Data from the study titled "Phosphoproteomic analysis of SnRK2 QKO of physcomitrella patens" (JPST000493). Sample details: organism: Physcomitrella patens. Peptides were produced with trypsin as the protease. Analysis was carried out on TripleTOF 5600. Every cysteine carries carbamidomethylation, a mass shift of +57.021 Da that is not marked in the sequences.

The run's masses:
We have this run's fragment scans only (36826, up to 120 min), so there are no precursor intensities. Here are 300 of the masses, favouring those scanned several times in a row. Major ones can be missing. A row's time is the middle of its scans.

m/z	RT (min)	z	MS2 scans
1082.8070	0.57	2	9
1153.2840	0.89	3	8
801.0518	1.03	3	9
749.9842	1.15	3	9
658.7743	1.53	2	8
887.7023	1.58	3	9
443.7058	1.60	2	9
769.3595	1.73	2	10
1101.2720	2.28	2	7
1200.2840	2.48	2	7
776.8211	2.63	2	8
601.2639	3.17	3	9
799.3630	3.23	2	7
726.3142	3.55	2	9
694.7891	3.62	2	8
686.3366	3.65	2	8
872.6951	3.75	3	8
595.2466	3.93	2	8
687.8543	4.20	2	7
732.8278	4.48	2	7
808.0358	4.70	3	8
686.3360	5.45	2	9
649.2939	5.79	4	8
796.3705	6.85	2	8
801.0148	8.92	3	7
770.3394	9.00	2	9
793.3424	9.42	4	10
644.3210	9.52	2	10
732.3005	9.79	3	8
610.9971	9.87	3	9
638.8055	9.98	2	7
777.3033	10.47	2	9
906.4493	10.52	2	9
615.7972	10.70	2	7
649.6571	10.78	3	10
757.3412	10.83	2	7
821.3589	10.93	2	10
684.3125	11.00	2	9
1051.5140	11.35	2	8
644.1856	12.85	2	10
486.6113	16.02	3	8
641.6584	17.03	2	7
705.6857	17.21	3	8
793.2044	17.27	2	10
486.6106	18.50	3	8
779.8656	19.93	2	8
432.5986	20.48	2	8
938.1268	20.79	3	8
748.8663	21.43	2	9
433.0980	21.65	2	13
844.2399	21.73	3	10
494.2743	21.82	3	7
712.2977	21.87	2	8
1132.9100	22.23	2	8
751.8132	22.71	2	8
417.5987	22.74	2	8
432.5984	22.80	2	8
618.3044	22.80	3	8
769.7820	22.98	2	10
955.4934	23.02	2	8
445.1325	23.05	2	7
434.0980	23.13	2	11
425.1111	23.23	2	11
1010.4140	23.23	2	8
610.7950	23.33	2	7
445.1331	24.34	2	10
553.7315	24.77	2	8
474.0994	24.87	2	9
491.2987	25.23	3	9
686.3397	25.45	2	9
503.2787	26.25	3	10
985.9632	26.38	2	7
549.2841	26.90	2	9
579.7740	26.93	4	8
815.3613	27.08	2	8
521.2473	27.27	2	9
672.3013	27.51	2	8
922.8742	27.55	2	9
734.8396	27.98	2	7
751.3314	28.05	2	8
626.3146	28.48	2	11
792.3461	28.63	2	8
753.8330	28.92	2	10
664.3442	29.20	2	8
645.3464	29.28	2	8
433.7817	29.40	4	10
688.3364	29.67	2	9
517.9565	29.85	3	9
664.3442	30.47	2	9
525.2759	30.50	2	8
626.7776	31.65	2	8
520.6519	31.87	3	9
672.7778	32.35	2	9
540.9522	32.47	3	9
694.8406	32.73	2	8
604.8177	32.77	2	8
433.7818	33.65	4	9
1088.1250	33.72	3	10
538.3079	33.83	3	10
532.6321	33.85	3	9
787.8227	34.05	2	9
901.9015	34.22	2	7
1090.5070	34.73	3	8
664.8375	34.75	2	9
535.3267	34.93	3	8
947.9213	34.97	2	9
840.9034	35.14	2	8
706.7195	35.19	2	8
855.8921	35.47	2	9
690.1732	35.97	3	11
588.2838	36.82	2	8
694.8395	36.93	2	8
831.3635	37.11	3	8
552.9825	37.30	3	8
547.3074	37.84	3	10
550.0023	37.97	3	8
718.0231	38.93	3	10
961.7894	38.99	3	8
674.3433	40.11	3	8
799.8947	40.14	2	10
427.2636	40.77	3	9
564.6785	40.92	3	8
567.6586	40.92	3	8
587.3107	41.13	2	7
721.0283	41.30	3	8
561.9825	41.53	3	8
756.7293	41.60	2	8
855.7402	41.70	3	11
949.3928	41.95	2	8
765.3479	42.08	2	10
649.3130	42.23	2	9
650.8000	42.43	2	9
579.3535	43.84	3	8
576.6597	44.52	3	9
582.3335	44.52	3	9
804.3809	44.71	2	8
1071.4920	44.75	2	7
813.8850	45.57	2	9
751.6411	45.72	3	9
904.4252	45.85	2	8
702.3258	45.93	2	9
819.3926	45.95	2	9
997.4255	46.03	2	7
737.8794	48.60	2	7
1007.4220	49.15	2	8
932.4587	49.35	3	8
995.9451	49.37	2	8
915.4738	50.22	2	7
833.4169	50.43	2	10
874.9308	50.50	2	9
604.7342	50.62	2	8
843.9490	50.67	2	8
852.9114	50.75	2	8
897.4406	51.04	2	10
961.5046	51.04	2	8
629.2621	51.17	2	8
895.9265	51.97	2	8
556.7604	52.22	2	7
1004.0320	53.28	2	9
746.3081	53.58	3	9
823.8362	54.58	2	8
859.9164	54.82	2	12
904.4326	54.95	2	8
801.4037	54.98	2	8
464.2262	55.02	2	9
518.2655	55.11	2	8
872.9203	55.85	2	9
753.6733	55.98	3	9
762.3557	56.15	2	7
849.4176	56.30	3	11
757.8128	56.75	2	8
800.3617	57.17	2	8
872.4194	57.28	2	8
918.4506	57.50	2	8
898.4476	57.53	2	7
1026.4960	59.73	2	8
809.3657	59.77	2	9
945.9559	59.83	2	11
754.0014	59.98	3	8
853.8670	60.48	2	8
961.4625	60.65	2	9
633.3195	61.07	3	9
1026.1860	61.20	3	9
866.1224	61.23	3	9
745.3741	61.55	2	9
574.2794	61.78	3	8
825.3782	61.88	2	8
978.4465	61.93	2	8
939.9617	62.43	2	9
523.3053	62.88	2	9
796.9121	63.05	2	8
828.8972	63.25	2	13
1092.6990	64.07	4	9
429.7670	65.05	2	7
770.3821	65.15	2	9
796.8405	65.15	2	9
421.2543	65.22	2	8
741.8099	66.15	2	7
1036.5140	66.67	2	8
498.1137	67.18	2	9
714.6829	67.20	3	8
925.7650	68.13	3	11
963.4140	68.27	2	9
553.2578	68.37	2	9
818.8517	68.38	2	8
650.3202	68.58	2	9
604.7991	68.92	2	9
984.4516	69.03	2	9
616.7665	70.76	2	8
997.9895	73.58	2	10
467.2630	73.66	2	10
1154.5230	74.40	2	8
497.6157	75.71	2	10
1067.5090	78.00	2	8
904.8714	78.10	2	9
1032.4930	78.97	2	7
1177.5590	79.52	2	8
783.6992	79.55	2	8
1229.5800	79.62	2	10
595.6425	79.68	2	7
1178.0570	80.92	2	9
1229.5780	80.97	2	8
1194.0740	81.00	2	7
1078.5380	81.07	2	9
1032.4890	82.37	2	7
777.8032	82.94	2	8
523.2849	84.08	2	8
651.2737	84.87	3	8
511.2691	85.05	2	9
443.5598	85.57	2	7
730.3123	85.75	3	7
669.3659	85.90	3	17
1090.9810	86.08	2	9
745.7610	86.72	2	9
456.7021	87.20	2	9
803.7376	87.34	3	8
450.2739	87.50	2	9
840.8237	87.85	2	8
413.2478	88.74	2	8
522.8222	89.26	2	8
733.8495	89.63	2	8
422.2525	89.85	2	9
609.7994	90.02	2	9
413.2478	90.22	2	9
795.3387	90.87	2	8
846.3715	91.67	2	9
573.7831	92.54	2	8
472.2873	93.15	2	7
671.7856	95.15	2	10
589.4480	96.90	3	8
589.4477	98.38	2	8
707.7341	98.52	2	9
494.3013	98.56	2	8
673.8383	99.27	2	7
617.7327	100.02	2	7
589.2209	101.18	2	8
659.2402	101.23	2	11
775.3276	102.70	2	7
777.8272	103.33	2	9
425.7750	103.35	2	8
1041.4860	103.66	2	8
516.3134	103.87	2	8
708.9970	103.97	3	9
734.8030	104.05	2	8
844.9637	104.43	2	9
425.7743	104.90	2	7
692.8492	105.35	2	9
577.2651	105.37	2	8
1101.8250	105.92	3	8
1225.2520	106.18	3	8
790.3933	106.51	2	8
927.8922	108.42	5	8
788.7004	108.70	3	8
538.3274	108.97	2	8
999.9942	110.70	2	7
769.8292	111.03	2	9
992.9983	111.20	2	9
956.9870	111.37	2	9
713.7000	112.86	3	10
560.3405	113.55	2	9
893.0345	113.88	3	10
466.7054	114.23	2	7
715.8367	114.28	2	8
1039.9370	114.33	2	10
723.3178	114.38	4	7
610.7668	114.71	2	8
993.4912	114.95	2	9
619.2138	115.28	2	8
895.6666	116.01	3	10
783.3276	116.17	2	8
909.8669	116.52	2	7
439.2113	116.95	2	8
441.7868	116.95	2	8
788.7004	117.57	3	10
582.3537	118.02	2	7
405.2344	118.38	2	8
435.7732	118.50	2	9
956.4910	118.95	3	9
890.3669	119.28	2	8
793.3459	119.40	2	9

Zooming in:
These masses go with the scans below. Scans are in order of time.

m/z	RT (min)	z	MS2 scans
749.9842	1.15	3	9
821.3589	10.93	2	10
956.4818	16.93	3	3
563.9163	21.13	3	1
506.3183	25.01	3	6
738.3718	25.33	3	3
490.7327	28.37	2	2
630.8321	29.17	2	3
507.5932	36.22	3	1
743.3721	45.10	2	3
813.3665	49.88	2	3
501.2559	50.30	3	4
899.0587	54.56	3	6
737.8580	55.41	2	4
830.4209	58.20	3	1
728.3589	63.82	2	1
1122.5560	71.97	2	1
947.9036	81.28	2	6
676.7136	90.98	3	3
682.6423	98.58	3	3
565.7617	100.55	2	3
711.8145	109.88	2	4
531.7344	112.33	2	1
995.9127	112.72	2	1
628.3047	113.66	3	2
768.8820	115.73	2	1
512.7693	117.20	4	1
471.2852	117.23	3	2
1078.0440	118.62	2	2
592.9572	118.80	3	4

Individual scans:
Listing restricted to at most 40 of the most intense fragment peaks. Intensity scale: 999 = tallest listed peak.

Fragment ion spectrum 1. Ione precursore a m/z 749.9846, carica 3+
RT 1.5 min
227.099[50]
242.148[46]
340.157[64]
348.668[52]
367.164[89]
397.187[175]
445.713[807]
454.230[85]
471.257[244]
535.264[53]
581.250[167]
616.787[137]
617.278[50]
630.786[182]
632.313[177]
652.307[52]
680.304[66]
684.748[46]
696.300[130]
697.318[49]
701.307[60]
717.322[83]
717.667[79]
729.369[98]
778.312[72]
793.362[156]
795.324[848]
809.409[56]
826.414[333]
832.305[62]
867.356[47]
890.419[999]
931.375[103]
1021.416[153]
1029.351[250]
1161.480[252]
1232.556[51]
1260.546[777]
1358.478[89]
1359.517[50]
Peak labels:
- 696.300: y5
- 793.362: y6 +P
- 397.187: y6^2+
- 890.419: y7 +P
- 445.713: y7^2+
- 680.304: b6
- 795.324: b7 +D
- 1021.416: b9 +PE
- 535.264: y4-64
- 632.313: y5-64
- 729.369: y6-64
- 826.414: y7-64
- 778.312: b7-17
- 1161.480: b11-98
- 581.250: b11-98^2+
- 1260.546: b12-98
- 630.786: b12-98^2+
- 652.307: a6
- 717.322: p-98^3+
Candidate: RADSSYDPEAS[Phospho]VPPPM[Oxidation]YNR (probable, 90%)

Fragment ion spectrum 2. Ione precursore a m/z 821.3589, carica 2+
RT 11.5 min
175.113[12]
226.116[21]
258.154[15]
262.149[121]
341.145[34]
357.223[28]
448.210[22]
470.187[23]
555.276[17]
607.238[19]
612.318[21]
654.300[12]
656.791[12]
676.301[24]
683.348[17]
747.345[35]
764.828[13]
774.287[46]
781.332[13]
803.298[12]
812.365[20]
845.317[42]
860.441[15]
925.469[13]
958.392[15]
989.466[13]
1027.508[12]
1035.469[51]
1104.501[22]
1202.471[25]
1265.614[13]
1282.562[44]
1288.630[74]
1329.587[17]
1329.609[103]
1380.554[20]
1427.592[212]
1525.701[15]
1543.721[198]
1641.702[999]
Peak labels:
- 774.287: y6
- 845.317: y7 +A
- 958.392: y8 +I
- 1202.471: y10 +DE
- 1427.592: y12 +PQ
- 764.828: y13^2+ +T
- 555.276: b5
- 925.469: b9
- 258.154: y2-98
- 357.223: y3-98
- 676.301: y6-98
- 747.345: y7-98
- 860.441: y8-98
- 989.466: y9-98
- 1104.501: y10-98
- 1329.609: y12-98
- 812.365: p-18^2+
- 341.145: PQD internal
- 470.187: PQDE internal
Candidate: ITPQDEIAGM[Oxidation]DVT[Phospho]R (probable, 90%)

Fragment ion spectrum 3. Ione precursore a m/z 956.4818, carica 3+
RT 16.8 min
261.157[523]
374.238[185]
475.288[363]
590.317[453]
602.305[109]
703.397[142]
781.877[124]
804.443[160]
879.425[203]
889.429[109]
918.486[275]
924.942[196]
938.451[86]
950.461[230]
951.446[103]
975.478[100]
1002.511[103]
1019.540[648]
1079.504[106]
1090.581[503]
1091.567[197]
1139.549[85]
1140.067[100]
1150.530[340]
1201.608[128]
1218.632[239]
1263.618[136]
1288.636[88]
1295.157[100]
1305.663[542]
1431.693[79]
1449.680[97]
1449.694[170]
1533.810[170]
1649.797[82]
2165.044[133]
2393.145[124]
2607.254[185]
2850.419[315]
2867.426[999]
Peak labels:
- 261.157: y2 +NK
- 374.238: y3 +I
- 475.288: y4 +T
- 590.317: y5 +D
- 703.397: y6 +L
- 804.443: y7 +T
- 918.486: y8 +N
- 1019.540: y9 +T
- 1090.581: y10 +A
- 1218.632: y11 +Q
- 1305.663: y12 +S
- 602.305: b6
- 879.425: b9 +GGY
- 950.461: b10 +A
- 1079.504: b11 +E
- 1150.530: b12 +A
- 1263.618: b13 +L
- 1449.680: b15 +AD
- 781.877: b16^2+ +L
- 1649.797: b17 +S
- 889.429: b18^2+ +Q
- 924.942: b19^2+ +A
- 975.478: b20^2+ +T
- 2165.044: b22 +NT
- 1139.549: b23^2+ +L
- 2393.145: b24 +D
- 2607.254: b26 +TI
- 1002.511: y9-17
- 1201.608: y11-17
- 1288.636: y12-17
- 1431.693: b15-18
- 1295.157: b26-18^2+
- 2867.426: p
Candidate: KTETAAGGYAEALADLSQATNTLDTINK (secure, 99%)

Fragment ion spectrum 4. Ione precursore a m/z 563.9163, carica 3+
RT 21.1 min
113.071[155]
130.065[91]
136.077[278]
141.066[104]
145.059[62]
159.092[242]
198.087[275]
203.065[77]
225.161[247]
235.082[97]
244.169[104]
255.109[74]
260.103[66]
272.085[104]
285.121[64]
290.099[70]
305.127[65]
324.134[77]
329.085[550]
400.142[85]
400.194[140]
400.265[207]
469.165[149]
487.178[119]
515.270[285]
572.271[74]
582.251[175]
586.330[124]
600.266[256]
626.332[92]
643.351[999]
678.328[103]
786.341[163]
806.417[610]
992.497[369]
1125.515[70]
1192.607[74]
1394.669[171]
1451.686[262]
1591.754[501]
Peak labels:
- 244.169: y2 +PK
- 400.265: y3 +R
- 586.330: y5 +AD
- 643.351: y6 +G
- 806.417: y7 +Y
- 992.497: y8 +W
- 1192.607: y10 +SI
- 1394.669: y12 +SD
- 1451.686: y13 +G
- 626.332: y6-17
- 141.066: b2-98
- 198.087: b3-98
- 285.121: b4-98
- 400.142: b5-98
- 487.178: b6-98
- 600.266: b7-98
- 786.341: b8-98
- 145.059: GS internal
- 203.065: SD internal
- 272.085: SDS-18 internal
- 290.099: SDS internal
- 400.194: GADR internal
- 136.077: imm Y
- 159.092: imm W
Candidate: S[Phospho]AGSDSIWYGADRPK (secure, 98%)

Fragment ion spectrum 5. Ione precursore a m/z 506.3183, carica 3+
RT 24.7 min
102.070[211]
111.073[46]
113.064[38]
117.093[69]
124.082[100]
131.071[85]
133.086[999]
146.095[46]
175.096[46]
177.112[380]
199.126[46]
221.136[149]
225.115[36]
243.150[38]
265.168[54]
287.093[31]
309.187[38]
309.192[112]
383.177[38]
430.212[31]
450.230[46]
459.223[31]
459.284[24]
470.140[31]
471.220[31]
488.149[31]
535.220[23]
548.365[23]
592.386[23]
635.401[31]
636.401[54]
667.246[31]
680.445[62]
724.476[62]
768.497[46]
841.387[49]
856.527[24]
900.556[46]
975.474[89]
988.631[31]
Peak labels: nothing assigned
Candidate: unknown

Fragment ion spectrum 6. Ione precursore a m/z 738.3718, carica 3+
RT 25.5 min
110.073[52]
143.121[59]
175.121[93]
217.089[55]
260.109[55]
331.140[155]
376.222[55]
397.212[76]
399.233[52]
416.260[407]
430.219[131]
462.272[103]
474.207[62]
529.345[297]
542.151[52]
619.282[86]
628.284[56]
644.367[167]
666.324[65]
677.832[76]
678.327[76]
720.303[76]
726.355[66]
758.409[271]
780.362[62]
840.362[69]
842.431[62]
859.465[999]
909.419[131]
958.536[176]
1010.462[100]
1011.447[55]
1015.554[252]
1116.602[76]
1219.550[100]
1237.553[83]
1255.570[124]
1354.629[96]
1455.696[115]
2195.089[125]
Peak labels:
- 175.121: y1 +R
- 416.260: y4 +GAI
- 529.345: y5 +I
- 644.367: y6 +D
- 758.409: y7 +N
- 859.465: y8 +T
- 958.536: y9 +V
- 1015.554: y10 +G
- 1116.602: y11 +T
- 331.140: b3 +AVC
- 430.219: b4 +V
- 909.419: b8
- 1010.462: b9 +T
- 1255.570: b12 +STG
- 628.284: b12^2+
- 1354.629: b13 +V
- 677.832: b13^2+
- 1455.696: b14 +T
- 399.233: y4-17
- 842.431: y8-17
- 1237.553: b12-18
- 619.282: b12-18^2+
- 110.073: imm H
Candidate: AVCVVHNETSTGVTNDIGAIR (secure, 99%)

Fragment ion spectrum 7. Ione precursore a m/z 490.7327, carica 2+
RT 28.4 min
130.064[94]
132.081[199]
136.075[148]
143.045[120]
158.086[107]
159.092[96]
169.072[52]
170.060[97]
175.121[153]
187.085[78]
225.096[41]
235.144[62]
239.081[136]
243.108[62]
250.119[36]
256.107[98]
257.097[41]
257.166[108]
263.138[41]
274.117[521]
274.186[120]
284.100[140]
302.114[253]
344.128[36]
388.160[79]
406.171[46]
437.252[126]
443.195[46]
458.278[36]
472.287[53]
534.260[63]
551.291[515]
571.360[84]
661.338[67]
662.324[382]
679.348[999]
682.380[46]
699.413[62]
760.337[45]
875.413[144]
Peak labels:
- 175.121: y1 +R
- 274.186: y2 +V
- 437.252: y3 +Y
- 551.291: y4 +N
- 679.348: y5 +Q
- 302.114: b2 +DW
- 534.260: y4-17
- 662.324: y5-17
- 284.100: b2-18
- 274.117: a2
- 235.144: YV-28 internal
- 243.108: QN internal
- 263.138: YV internal
- 406.171: QNY internal
- 136.075: imm Y
- 159.092: imm W
Candidate: DWQNYVR (secure, 99%)

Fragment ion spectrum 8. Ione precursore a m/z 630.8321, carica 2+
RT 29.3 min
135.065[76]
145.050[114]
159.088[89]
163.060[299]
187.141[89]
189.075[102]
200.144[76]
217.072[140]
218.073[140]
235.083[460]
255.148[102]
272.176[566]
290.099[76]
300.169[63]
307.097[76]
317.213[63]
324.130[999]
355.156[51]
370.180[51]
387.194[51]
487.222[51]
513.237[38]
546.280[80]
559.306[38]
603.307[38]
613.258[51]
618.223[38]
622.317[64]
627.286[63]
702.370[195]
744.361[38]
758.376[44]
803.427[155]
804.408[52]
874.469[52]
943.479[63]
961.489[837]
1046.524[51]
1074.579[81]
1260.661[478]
Peak labels:
- 317.213: y3 +IGK
- 546.280: y5 +DN
- 702.370: y7 +GV
- 803.427: y8 +T
- 874.469: y9 +A
- 961.489: y10 +S
- 1074.579: y11 +I
- 300.169: b2 +WI
- 387.194: b3 +S
- 943.479: y10-18
- 272.176: a2
- 622.317: p-17^2+
- 159.088: imm W
Candidate: WISATGVDNIGK (secure, 99%)

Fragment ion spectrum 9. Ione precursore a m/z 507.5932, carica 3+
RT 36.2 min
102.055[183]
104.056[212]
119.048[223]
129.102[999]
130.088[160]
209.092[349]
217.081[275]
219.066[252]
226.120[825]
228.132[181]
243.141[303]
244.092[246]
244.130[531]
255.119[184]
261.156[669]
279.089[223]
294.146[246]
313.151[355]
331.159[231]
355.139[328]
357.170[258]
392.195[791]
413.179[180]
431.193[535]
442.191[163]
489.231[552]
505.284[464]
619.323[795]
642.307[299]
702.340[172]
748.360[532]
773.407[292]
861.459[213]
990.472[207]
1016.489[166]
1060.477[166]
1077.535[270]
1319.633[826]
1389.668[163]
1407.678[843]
Peak labels:
- 261.156: y2 +NK
- 392.195: y3 +M
- 505.284: y4 +L
- 619.323: y5 +N
- 748.360: y6 +E
- 861.459: y7 +L
- 1077.535: y9 +SE
- 1407.678: y12 +SDK
- 773.407: b7
- 1016.489: b9 +EN
- 129.102: y1-18
- 130.088: y1-17
- 244.130: y2-17
- 1389.668: y12-18
- 642.307: b6-18
- 217.081: SE internal
- 244.092: EN internal
- 313.151: SDK-18 internal
- 331.159: SDK internal
- 102.055: imm E
Candidate: LSDKSELENLMNK (secure, 99%)

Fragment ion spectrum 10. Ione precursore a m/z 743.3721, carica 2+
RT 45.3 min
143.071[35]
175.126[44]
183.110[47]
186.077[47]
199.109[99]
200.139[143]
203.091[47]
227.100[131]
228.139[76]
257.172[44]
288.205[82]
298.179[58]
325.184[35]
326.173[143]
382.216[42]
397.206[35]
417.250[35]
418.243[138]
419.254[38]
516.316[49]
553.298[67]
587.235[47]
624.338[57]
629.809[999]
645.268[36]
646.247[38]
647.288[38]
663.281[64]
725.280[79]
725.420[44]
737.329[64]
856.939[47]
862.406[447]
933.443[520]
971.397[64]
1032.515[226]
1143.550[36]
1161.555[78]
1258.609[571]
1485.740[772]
Peak labels:
- 288.205: y2 +LR
- 417.250: y3 +E
- 516.316: y4 +V
- 862.406: y7 +GCE
- 933.443: y8 +A
- 1032.515: y9 +V
- 1161.555: y10 +E
- 1258.609: y11 +P
- 629.809: y11^2+
- 325.184: b3 +NLP
- 553.298: b5 +EV
- 624.338: b6 +A
- 1143.550: y10-18
- 200.139: a2
- 1485.740: p
- 326.173: PEV internal
- 397.206: PEVA internal
Candidate: NLPEVAGCEVELR (secure, 99%)

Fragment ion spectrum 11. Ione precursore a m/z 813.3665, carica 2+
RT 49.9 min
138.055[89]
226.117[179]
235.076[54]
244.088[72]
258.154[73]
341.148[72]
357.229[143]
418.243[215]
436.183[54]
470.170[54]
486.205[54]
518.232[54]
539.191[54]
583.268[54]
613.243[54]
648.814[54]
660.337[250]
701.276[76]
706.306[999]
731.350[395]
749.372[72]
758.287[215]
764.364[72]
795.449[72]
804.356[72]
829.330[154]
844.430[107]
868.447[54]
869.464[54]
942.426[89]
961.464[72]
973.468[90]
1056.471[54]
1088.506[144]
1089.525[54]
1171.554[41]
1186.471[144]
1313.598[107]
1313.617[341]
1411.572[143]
Compared with scan 2, this peptide measures about 15.98 Da lighter. Moved by the same mass: that scan's y6 to 758.287, y7 to 829.330, y8 to 942.426, y10 to 1186.471.
Peak labels:
- 701.276: y5
- 758.287: y6 +G
- 829.330: y7 +A
- 942.426: y8 +I
- 1186.471: y10 +DE
- 1411.572: y12 +PQ
- 706.306: y12^2+
- 868.447: b8
- 258.154: y2-98
- 357.229: y3-98
- 731.350: y7-98
- 844.430: y8-98
- 973.468: y9-98
- 1088.506: y10-98
- 1313.617: y12-98
- 764.364: p-98^2+
- 804.356: p-18^2+
- 226.117: PQ internal
- 341.148: PQD internal
Candidate: ITPQDEIAGMDVT[Phospho]R (secure, 99%)

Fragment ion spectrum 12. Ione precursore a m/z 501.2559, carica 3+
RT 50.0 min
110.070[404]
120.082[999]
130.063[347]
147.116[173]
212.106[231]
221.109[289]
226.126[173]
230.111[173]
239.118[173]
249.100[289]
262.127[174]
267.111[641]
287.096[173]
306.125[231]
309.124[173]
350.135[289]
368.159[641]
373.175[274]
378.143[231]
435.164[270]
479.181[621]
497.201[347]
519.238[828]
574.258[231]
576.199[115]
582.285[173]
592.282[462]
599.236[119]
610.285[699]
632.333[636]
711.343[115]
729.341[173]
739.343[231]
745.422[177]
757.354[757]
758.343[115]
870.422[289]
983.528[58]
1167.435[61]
Peak labels:
- 519.238: y4
- 632.333: y5 +L
- 745.422: y6 +L
- 267.111: b2 +EH
- 368.159: b3 +T
- 497.201: b4 +E
- 249.100: b4^2+
- 610.285: b5 +L
- 757.354: b6 +F
- 870.422: b7 +L
- 983.528: b8 +L
- 373.175: y3-18
- 479.181: b4-18
- 592.282: b5-18
- 739.343: b6-18
- 239.118: a2
- 110.070: imm H
- 120.082: imm F
Candidate: EHTELFLLQEDK (secure, 99%)

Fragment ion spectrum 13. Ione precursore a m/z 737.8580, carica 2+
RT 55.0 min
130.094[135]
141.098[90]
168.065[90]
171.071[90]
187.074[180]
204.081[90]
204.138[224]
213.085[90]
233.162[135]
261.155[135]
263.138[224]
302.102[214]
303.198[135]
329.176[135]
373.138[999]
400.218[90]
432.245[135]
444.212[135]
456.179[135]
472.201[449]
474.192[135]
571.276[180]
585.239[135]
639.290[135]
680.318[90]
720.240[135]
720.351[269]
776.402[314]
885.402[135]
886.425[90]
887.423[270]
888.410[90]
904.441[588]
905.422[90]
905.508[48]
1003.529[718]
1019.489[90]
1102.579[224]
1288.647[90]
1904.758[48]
Peak labels:
- 303.198: y3 +VGK
- 432.245: y4 +E
- 776.402: y7 +WGT
- 904.441: y8 +Q
- 1003.529: y9 +V
- 1102.579: y10 +V
- 1288.647: y12 +DA
- 187.074: b2 +DA
- 302.102: b3 +D
- 373.138: b4 +A
- 472.201: b5 +V
- 571.276: b6 +V
- 885.402: b8 +QW
- 886.425: y8-18
- 887.423: y8-17
- 444.212: y8-17^2+
Candidate: DADAVVQWGTEVGK (probable, 90%)

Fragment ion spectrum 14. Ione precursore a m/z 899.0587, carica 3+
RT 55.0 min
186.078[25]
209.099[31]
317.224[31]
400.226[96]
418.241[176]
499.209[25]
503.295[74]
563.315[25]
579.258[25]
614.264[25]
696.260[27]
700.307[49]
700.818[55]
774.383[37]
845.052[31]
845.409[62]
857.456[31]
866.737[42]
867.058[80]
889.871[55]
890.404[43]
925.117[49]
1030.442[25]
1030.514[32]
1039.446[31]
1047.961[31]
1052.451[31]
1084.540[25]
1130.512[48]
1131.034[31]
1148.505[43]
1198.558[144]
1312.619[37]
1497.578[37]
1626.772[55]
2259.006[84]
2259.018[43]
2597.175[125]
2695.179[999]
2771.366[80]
Peak labels:
- 317.224: y3 +GIK
- 503.295: y4 +W
- 1198.558: y11
- 1312.619: y12 +N
- 1148.505: y21^2+
- 774.383: b8
- 1497.578: b14
- 1039.446: b20^2+
- 700.307: b14-98^2+
- 1047.961: b21-98^2+
Candidate: RGADGGFIM[Oxidation]SAS[Phospho]HNPAGPEEDWGIK (uncertain, 45%); alternatively RGADGGFIM[Oxidation]S[Phospho]ASHNPAGPEEDWGIK (uncertain, 45%)
These differ only in where the modification sits.

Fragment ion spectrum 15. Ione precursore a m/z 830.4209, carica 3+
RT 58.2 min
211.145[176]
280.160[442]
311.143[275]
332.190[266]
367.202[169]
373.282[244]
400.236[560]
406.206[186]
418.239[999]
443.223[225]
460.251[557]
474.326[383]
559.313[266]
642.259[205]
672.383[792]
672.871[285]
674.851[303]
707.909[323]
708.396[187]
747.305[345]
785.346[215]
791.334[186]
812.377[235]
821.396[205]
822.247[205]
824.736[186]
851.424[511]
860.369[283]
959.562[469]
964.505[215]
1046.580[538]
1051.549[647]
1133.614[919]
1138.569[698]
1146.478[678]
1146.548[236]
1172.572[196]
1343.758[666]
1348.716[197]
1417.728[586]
Peak labels:
- 373.282: y3 +LIK
- 474.326: y4 +T
- 959.562: y9
- 1046.580: y10 +S
- 1133.614: y11 +S
- 1343.758: y13 +PL
- 672.383: y13^2+
- 707.909: y14^2+ +A
- 747.305: b7
- 860.369: b8 +L
- 824.736: p-17^3+
Candidate: SSQNTNDLSQAPLSSGNSNLTLIK (probable, 90%)

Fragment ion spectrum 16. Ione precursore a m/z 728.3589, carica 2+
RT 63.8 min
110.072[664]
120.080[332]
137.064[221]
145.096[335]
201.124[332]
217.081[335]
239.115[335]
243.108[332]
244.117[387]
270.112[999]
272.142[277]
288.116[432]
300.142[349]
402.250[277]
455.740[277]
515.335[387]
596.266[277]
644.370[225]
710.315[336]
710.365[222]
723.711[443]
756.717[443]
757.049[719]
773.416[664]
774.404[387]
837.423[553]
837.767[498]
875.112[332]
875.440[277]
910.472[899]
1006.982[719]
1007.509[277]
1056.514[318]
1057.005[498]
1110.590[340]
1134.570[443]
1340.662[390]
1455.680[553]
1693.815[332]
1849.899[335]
Peak labels:
- 402.250: y3 +INR
- 515.335: y4 +L
- 644.370: y5 +E
- 773.416: y6 +E
- 910.472: y7 +H
- 455.740: y7^2+
- 1110.590: y9 +SL
- 1340.662: y11 +ET
- 217.081: a2
- 110.072: imm H
Candidate: DETSLHEELINR (secure, 98%)

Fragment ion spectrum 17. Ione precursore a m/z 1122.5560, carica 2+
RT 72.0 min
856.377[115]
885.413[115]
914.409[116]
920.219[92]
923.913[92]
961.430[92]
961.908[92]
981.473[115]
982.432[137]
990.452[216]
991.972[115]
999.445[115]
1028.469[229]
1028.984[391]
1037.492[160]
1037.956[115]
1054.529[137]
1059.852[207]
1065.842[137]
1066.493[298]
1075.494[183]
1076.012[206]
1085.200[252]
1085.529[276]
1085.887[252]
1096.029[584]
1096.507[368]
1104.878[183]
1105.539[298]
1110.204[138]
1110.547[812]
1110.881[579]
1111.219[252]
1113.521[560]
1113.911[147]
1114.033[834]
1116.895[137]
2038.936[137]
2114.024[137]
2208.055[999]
Peak labels: nothing assigned
Candidate: unknown

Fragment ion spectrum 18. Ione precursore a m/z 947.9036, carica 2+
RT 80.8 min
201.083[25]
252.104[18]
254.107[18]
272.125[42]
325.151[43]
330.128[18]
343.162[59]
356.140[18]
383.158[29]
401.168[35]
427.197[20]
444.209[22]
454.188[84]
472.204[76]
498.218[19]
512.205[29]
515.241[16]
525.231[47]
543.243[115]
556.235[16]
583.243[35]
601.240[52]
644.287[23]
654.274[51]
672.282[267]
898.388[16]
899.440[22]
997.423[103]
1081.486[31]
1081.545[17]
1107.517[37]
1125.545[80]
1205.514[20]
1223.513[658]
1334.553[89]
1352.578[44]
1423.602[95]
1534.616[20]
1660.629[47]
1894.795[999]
Peak labels:
- 512.205: y4
- 583.243: y5 +A
- 997.423: y9
- 1223.513: y11 +PE
- 1352.578: y12 +E
- 1423.602: y13 +A
- 201.083: b2 +EA
- 272.125: b3 +A
- 343.162: b4 +A
- 472.204: b5 +E
- 543.243: b6 +A
- 672.282: b7 +E
- 898.388: b9 +PE
- 899.440: y9-98
- 1125.545: y11-98
- 1205.514: y11-18
- 1334.553: y12-18
- 1534.616: y14-18
- 325.151: b4-18
- 454.188: b5-18
- 525.231: b6-18
- 654.274: b7-18
- 444.209: a5
- 644.287: a7
- 1894.795: p
- 330.128: EAE internal
- 401.168: AEAE internal
Candidate: EAAAEAEPEPTTDATS[Phospho]PK (probable, 85%); alternatively EAAAEAEPEPTTDAT[Phospho]SPK (outside chance, 10%)
These differ only in where the modification sits.

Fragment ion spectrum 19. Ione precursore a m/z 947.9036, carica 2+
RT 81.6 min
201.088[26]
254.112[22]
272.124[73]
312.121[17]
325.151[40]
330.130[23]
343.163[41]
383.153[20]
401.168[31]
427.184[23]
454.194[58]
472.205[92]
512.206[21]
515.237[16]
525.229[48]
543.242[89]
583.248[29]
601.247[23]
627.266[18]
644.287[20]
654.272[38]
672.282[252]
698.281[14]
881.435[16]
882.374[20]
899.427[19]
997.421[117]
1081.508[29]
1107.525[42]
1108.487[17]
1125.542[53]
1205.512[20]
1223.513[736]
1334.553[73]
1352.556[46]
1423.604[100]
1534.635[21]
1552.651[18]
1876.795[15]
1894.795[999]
Same precursor as scan 18. Shared peaks include that scan's b6, b7, y4, y5, y9, y11, y12 and y13.
Peak labels:
- 512.206: y4
- 583.248: y5 +A
- 698.281: y6 +D
- 997.421: y9 +PTT
- 1223.513: y11 +PE
- 1352.556: y12 +E
- 1423.604: y13 +A
- 1552.651: y14 +E
- 201.088: b2 +EA
- 272.124: b3 +A
- 343.163: b4 +A
- 472.205: b5 +E
- 543.242: b6 +A
- 672.282: b7 +E
- 882.374: y8-18
- 1125.542: y11-98
- 1205.512: y11-18
- 1334.553: y12-18
- 1534.635: y14-18
- 254.112: b3-18
- 325.151: b4-18
- 454.194: b5-18
- 525.229: b6-18
- 654.272: b7-18
- 644.287: a7
- 1894.795: p
- 312.121: EAE-18 internal
- 330.130: EAE internal
- 401.168: AEAE internal
- 427.184: EAEP internal
Candidate: EAAAEAEPEPTTDATS[Phospho]PK (probable, 85%); alternatively EAAAEAEPEPTTDAT[Phospho]SPK (outside chance, 15%)
These differ only in where the modification sits.

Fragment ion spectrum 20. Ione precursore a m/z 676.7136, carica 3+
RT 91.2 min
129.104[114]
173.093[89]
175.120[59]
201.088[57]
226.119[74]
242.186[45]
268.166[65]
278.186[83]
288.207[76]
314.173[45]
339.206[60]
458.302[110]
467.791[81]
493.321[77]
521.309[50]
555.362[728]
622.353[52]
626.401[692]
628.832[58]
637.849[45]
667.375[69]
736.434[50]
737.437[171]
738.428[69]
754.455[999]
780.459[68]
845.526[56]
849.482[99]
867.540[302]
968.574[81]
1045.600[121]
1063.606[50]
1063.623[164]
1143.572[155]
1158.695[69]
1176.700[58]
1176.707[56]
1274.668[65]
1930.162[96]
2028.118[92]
Peak labels:
- 175.120: y1 +R
- 288.207: y2 +I
- 458.302: y4 +AV
- 555.362: y5 +P
- 278.186: y5^2+
- 626.401: y6 +A
- 754.455: y7 +Q
- 867.540: y8 +I
- 968.574: y9 +T
- 201.088: b2 +AE
- 314.173: b3 +L
- 667.375: b6 +KPQ
- 780.459: b7 +L
- 1274.668: b11
- 637.849: b11^2+
- 737.437: y7-17
- 521.309: b5-18
- 849.482: b8-98
- 1063.606: b10-98
- 1143.572: b10-18
- 1176.700: b11-98
- 628.832: b11-18^2+
- 173.093: a2
- 2028.118: p
- 226.119: PQ internal
- 242.186: LK internal
- 268.166: PAV internal
Candidate: AELKPQLS[Phospho]LTIQAPAVIR (secure, 98%)

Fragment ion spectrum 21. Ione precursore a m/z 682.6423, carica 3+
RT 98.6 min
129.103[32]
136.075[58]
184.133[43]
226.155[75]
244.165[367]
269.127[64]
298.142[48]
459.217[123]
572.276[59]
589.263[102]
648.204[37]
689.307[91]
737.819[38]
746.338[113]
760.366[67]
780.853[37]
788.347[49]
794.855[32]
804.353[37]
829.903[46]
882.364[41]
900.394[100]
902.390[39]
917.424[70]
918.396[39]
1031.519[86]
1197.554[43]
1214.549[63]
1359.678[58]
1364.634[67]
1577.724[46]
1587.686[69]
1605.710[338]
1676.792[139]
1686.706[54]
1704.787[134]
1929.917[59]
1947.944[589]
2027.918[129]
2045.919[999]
Peak labels:
- 244.165: y2 +PK
- 1031.519: y9
- 1359.678: y12 +GRD
- 129.103: y1-18
- 226.155: y2-18
- 269.127: b2-17
- 589.263: b5-98
- 882.364: b7-18
- 917.424: b8-98
- 459.217: b8-98^2+
- 1214.549: b11-98
- 689.307: b12-98^2+
- 746.338: b13-98^2+
- 1605.710: b14-98
- 1704.787: b15-98
- 2045.919: p
- 298.142: PEA internal
- 136.075: imm Y
Candidate: ERYAS[Phospho]GRDPEAYNNVPK (probable, 90%)

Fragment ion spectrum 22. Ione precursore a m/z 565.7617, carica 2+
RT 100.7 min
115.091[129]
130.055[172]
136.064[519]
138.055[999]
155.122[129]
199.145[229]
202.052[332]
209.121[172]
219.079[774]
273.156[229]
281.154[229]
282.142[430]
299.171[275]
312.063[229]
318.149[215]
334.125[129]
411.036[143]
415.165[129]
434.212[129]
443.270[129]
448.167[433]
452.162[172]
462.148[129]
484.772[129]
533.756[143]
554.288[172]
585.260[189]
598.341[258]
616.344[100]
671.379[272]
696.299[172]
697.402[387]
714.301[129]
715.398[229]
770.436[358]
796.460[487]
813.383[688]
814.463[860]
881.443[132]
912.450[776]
Peak labels:
- 415.165: y3 +TS[Phospho]K
- 585.260: y5 +GL
- 714.301: y6 +E
- 813.383: y7 +V
- 912.450: y8 +V
- 219.079: b2 +AM[Oxidation]
- 318.149: b3 +V
- 696.299: y6-18
- 715.398: y7-98
- 814.463: y8-98
Candidate: AM[Oxidation]VVEGLTS[Phospho]K (favoured, 80%); alternatively AM[Oxidation]VVEGLT[Phospho]SK (outside chance, 15%)
These differ only in where the modification sits.

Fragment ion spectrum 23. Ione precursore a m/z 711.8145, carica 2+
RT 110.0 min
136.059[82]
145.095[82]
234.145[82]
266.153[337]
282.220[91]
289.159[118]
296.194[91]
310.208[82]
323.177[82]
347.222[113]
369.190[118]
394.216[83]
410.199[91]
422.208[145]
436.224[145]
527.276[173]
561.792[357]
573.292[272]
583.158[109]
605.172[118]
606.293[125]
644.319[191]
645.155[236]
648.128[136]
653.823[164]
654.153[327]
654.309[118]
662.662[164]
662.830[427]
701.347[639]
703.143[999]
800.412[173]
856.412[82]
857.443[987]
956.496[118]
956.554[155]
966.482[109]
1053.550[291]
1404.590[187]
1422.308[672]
Peak labels:
- 289.159: y2 +NR
- 436.224: y3 +F
- 573.292: y4 +H
- 644.319: y5 +A
- 701.347: y6 +G
- 800.412: y7 +V
- 857.443: y8 +G
- 956.496: y9 +V
- 1053.550: y10 +P
- 527.276: y10^2+
- 654.309: y12^2+ +SS[Phospho]
- 561.792: y11-98^2+
- 662.830: p-98^2+
Candidate: DSS[Phospho]PVGVGAHFNR (probable, 90%); alternatively DS[Phospho]SPVGVGAHFNR (outside chance, 5%)
These differ only in where the modification sits.

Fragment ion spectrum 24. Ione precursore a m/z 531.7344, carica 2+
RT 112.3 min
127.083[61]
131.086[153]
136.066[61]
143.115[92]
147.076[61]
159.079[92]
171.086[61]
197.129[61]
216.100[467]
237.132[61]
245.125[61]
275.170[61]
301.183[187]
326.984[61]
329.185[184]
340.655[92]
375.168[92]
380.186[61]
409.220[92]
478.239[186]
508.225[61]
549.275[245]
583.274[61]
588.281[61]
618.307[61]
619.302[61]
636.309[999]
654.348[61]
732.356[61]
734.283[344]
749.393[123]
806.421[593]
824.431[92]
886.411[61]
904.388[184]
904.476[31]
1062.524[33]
Peak labels:
- 409.220: y3 +FSR
- 734.283: y6 +SAS[Phospho]
- 904.388: y8 +GL
- 159.079: b2 +SA
- 216.100: b3 +G
- 329.185: b4 +L
- 245.125: y2-17
- 478.239: y4-98
- 549.275: y5-98
- 636.309: y6-98
- 749.393: y7-98
- 806.421: y8-98
Candidate: SAGLSAS[Phospho]FSR (uncertain, 55%)

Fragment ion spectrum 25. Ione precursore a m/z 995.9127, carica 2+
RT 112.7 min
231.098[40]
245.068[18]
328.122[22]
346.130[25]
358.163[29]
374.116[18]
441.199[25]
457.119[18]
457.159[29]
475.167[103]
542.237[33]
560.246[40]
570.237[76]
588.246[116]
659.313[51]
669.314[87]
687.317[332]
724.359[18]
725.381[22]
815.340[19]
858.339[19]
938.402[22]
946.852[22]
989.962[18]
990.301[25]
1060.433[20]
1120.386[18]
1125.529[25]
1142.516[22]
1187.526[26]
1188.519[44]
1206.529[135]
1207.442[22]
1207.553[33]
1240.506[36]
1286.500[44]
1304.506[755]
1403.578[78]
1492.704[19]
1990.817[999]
Peak labels:
- 1207.442: y10
- 1304.506: y11 +P
- 1403.578: y12 +V
- 231.098: b2 +TE
- 346.130: b3 +D
- 475.167: b4 +E
- 588.246: b5 +I
- 687.317: b6 +V
- 1206.529: y11-98
- 1240.506: y11-64
- 1286.500: y11-18
- 457.159: b4-18
- 570.237: b5-18
- 669.314: b6-18
- 1990.817: p
- 358.163: DEI internal
- 374.116: EDE internal
Candidate: TEDEIVPSM[Oxidation]DTQESS[Phospho]VK (uncertain, 40%); alternatively TEDEIVPSM[Oxidation]DTQES[Phospho]SVK (outside chance, 35%); alternatively TEDEIVPSM[Oxidation]DT[Phospho]QESSVK (outside chance, 10%)
These differ only in where the modification sits.

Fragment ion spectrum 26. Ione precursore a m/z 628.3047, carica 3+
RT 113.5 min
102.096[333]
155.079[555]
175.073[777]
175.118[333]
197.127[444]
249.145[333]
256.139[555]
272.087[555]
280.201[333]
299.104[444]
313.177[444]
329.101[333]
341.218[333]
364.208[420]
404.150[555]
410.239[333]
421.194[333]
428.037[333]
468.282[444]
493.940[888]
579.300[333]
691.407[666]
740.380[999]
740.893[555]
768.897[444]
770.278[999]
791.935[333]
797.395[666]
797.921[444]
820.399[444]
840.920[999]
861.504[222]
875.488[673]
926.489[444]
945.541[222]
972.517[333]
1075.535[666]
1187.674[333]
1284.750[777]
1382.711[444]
Peak labels:
- 341.218: y3 +PPK
- 820.399: y7
- 1075.535: y10 +PAS
- 1382.711: y13 +PPL
- 740.380: y14^2+ +P
- 768.897: y15^2+ +G
- 797.395: y16^2+ +G
- 840.920: y17^2+ +S
- 410.239: y4-98
- 1187.674: y12-98
- 1284.750: y13-98
- 691.407: y14-98^2+
- 791.935: y17-98^2+
- 272.087: b3-18
- 175.073: a2
Candidate: DSSGGPPPLPASPSKS[Phospho]PPK (probable, 95%)

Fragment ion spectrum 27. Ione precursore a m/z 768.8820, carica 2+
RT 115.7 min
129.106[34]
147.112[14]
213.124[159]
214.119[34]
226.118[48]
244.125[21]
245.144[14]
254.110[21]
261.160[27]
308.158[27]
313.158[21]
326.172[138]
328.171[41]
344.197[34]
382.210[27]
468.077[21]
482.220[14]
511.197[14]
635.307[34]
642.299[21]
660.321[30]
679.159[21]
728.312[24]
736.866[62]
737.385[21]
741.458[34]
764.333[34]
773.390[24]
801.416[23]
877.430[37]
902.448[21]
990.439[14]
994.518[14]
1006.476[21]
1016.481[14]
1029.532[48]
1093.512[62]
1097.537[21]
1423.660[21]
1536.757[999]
Relative to scan 9, the neutral mass is about 15.99 Da heavier. Shared peaks include scan 9's b7, b9 and y2. Moved by the same mass: scan 9's y5 to 635.307, y9 to 1093.512, y12 to 1423.660.
Peak labels:
- 147.112: y1 +K
- 261.160: y2 +N
- 635.307: y5 +NLM[Oxidation]
- 877.430: y7 +LE
- 1006.476: y8 +E
- 1093.512: y9 +S
- 1423.660: y12 +SDK
- 660.321: b6
- 773.390: b7 +L
- 902.448: b8 +E
- 1016.481: b9 +N
- 244.125: y2-17
- 642.299: b6-18
Candidate: LSDKSELENLM[Oxidation]NK (probable, 90%)

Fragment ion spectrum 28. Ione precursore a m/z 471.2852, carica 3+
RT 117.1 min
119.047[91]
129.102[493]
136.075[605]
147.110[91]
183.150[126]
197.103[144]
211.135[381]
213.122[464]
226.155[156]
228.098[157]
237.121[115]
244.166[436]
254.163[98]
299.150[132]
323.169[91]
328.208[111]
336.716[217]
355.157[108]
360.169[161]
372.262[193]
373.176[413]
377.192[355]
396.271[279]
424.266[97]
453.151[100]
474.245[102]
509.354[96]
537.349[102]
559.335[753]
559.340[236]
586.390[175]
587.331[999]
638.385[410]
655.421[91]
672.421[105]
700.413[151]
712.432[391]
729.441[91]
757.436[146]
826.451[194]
Peak labels: nothing assigned
Candidate: no confident match

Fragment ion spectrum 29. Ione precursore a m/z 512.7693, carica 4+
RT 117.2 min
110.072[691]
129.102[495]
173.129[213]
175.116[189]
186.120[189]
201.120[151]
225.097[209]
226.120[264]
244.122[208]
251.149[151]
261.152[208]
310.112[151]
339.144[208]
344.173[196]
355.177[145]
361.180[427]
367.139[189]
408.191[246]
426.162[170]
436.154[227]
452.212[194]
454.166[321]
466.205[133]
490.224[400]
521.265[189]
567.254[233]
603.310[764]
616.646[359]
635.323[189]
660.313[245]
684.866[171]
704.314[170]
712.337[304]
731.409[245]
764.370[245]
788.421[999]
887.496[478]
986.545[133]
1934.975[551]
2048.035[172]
Peak labels:
- 175.116: y1 +R
- 361.180: y3 +GE
- 490.224: y4 +E
- 603.310: y5 +L
- 731.409: y6 +K
- 788.421: y7 +G
- 887.496: y8 +V
- 986.545: y9 +V
- 684.866: y13^2+
- 616.646: y18^3+
- 1934.975: y19 +S
- 201.120: b2 +LS
- 567.254: b6
- 173.129: a2
- 2048.035: p
- 225.097: HS internal
- 251.149: HI internal
- 310.112: GDH internal
- 110.072: imm H
Candidate: LSGGDHIHSGTVVGKLEGER (secure, 99%)

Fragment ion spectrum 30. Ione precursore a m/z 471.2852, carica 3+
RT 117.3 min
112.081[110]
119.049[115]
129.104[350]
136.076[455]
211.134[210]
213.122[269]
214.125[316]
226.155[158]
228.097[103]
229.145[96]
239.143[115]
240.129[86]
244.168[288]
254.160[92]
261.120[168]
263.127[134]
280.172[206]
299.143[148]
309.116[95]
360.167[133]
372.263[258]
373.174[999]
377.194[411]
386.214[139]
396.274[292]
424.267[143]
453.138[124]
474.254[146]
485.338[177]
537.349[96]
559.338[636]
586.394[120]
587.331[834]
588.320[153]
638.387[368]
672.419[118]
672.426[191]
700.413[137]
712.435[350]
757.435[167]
Peak labels: nothing assigned
Candidate: no confident match

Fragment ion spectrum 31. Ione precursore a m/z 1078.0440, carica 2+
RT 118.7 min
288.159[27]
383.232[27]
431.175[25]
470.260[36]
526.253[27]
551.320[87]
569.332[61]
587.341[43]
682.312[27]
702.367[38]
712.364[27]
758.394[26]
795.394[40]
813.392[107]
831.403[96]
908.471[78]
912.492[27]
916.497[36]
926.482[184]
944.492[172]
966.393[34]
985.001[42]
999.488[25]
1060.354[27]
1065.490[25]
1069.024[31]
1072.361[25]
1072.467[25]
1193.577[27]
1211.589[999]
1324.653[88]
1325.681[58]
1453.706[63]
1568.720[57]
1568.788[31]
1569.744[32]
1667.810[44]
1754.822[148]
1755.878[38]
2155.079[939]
Peak labels:
- 912.492: y7
- 1211.589: y10 +PDS
- 1324.653: y11 +I
- 1453.706: y12 +E
- 1568.720: y13 +D
- 1667.810: y14 +V
- 1754.822: y15 +S
- 985.001: y17^2+ +TI
- 288.159: b3 +SVT
- 587.341: b6 +ISV
- 702.367: b7 +D
- 831.403: b8 +E
- 944.492: b9 +I
- 1193.577: y10-18
- 383.232: b4-18
- 470.260: b5-18
- 569.332: b6-18
- 813.392: b8-18
- 926.482: b9-18
- 916.497: a9
- 1069.024: p-18^2+
- 2155.079: p
- 431.175: SVDE internal
Candidate: SVTISVDEIPDSYNEFLVK (secure, 99%)

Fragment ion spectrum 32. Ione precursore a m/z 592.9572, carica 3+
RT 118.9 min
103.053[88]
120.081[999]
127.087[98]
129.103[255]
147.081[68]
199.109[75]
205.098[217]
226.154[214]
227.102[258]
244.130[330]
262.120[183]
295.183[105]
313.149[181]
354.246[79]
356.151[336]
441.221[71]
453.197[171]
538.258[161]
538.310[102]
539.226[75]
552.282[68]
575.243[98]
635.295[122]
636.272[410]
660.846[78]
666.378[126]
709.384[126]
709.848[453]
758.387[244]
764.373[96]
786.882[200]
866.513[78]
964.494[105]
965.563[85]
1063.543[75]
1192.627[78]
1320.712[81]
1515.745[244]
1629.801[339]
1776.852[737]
Peak labels:
- 709.848: y11^2+
- 1515.745: y12 +P
- 758.387: y12^2+
- 786.882: y13^2+ +G
- 205.098: b2 +GF
- 262.120: b3 +G
- 129.103: y1-18
- 244.130: y2-17
- 1320.712: y11-98
- 709.384: y12-98^2+
- 1776.852: p
- 120.081: imm F
Candidate: GFGPGS[Phospho]RIIIT[Phospho]TRNK (outside chance, 25%); alternatively GFGPGSRIIIT[Phospho]T[Phospho]RNK (outside chance, 20%); alternatively GFGPGS[Phospho]RIIITT[Phospho]RNK (outside chance, 15%)
These differ only in where the modification sits.

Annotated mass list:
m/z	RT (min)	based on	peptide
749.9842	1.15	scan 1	RADSSYDPEAS[Phospho]VPPPM[Oxidation]YNR
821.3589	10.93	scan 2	ITPQDEIAGM[Oxidation]DVT[Phospho]R
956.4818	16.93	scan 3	KTETAAGGYAEALADLSQATNTLDTINK
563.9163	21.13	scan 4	S[Phospho]AGSDSIWYGADRPK
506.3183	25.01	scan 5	likely an ethoxylated polymer, one of a series with steps of C2H4O
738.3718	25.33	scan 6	AVCVVHNETSTGVTNDIGAIR
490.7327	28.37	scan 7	DWQNYVR
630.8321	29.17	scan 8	WISATGVDNIGK
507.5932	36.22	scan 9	LSDKSELENLMNK
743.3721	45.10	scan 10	NLPEVAGCEVELR
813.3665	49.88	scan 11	ITPQDEIAGMDVT[Phospho]R
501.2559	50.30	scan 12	EHTELFLLQEDK
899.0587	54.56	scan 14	RGADGGFIM[Oxidation]SAS[Phospho]HNPAGPEEDWGIK (site uncertain)
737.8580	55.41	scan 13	DADAVVQWGTEVGK
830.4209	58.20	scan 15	SSQNTNDLSQAPLSSGNSNLTLIK
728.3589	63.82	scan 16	DETSLHEELINR
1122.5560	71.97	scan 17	unlabelled
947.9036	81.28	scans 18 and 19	EAAAEAEPEPTTDATS[Phospho]PK (site uncertain)
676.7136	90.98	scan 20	AELKPQLS[Phospho]LTIQAPAVIR
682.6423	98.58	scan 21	ERYAS[Phospho]GRDPEAYNNVPK
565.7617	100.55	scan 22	AM[Oxidation]VVEGLTS[Phospho]K (site uncertain)
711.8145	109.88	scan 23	DSS[Phospho]PVGVGAHFNR (site uncertain)
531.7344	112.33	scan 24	SAGLSAS[Phospho]FSR (uncertain)
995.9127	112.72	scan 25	TEDEIVPSM[Oxidation]DTQESS[Phospho]VK (site uncertain)
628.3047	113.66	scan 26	DSSGGPPPLPASPSKS[Phospho]PPK
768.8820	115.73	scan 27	LSDKSELENLM[Oxidation]NK
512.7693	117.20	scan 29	LSGGDHIHSGTVVGKLEGER
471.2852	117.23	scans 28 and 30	unlabelled
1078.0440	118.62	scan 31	SVTISVDEIPDSYNEFLVK
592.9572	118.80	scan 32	GFGPGS[Phospho]RIIIT[Phospho]TRNK (only a guess)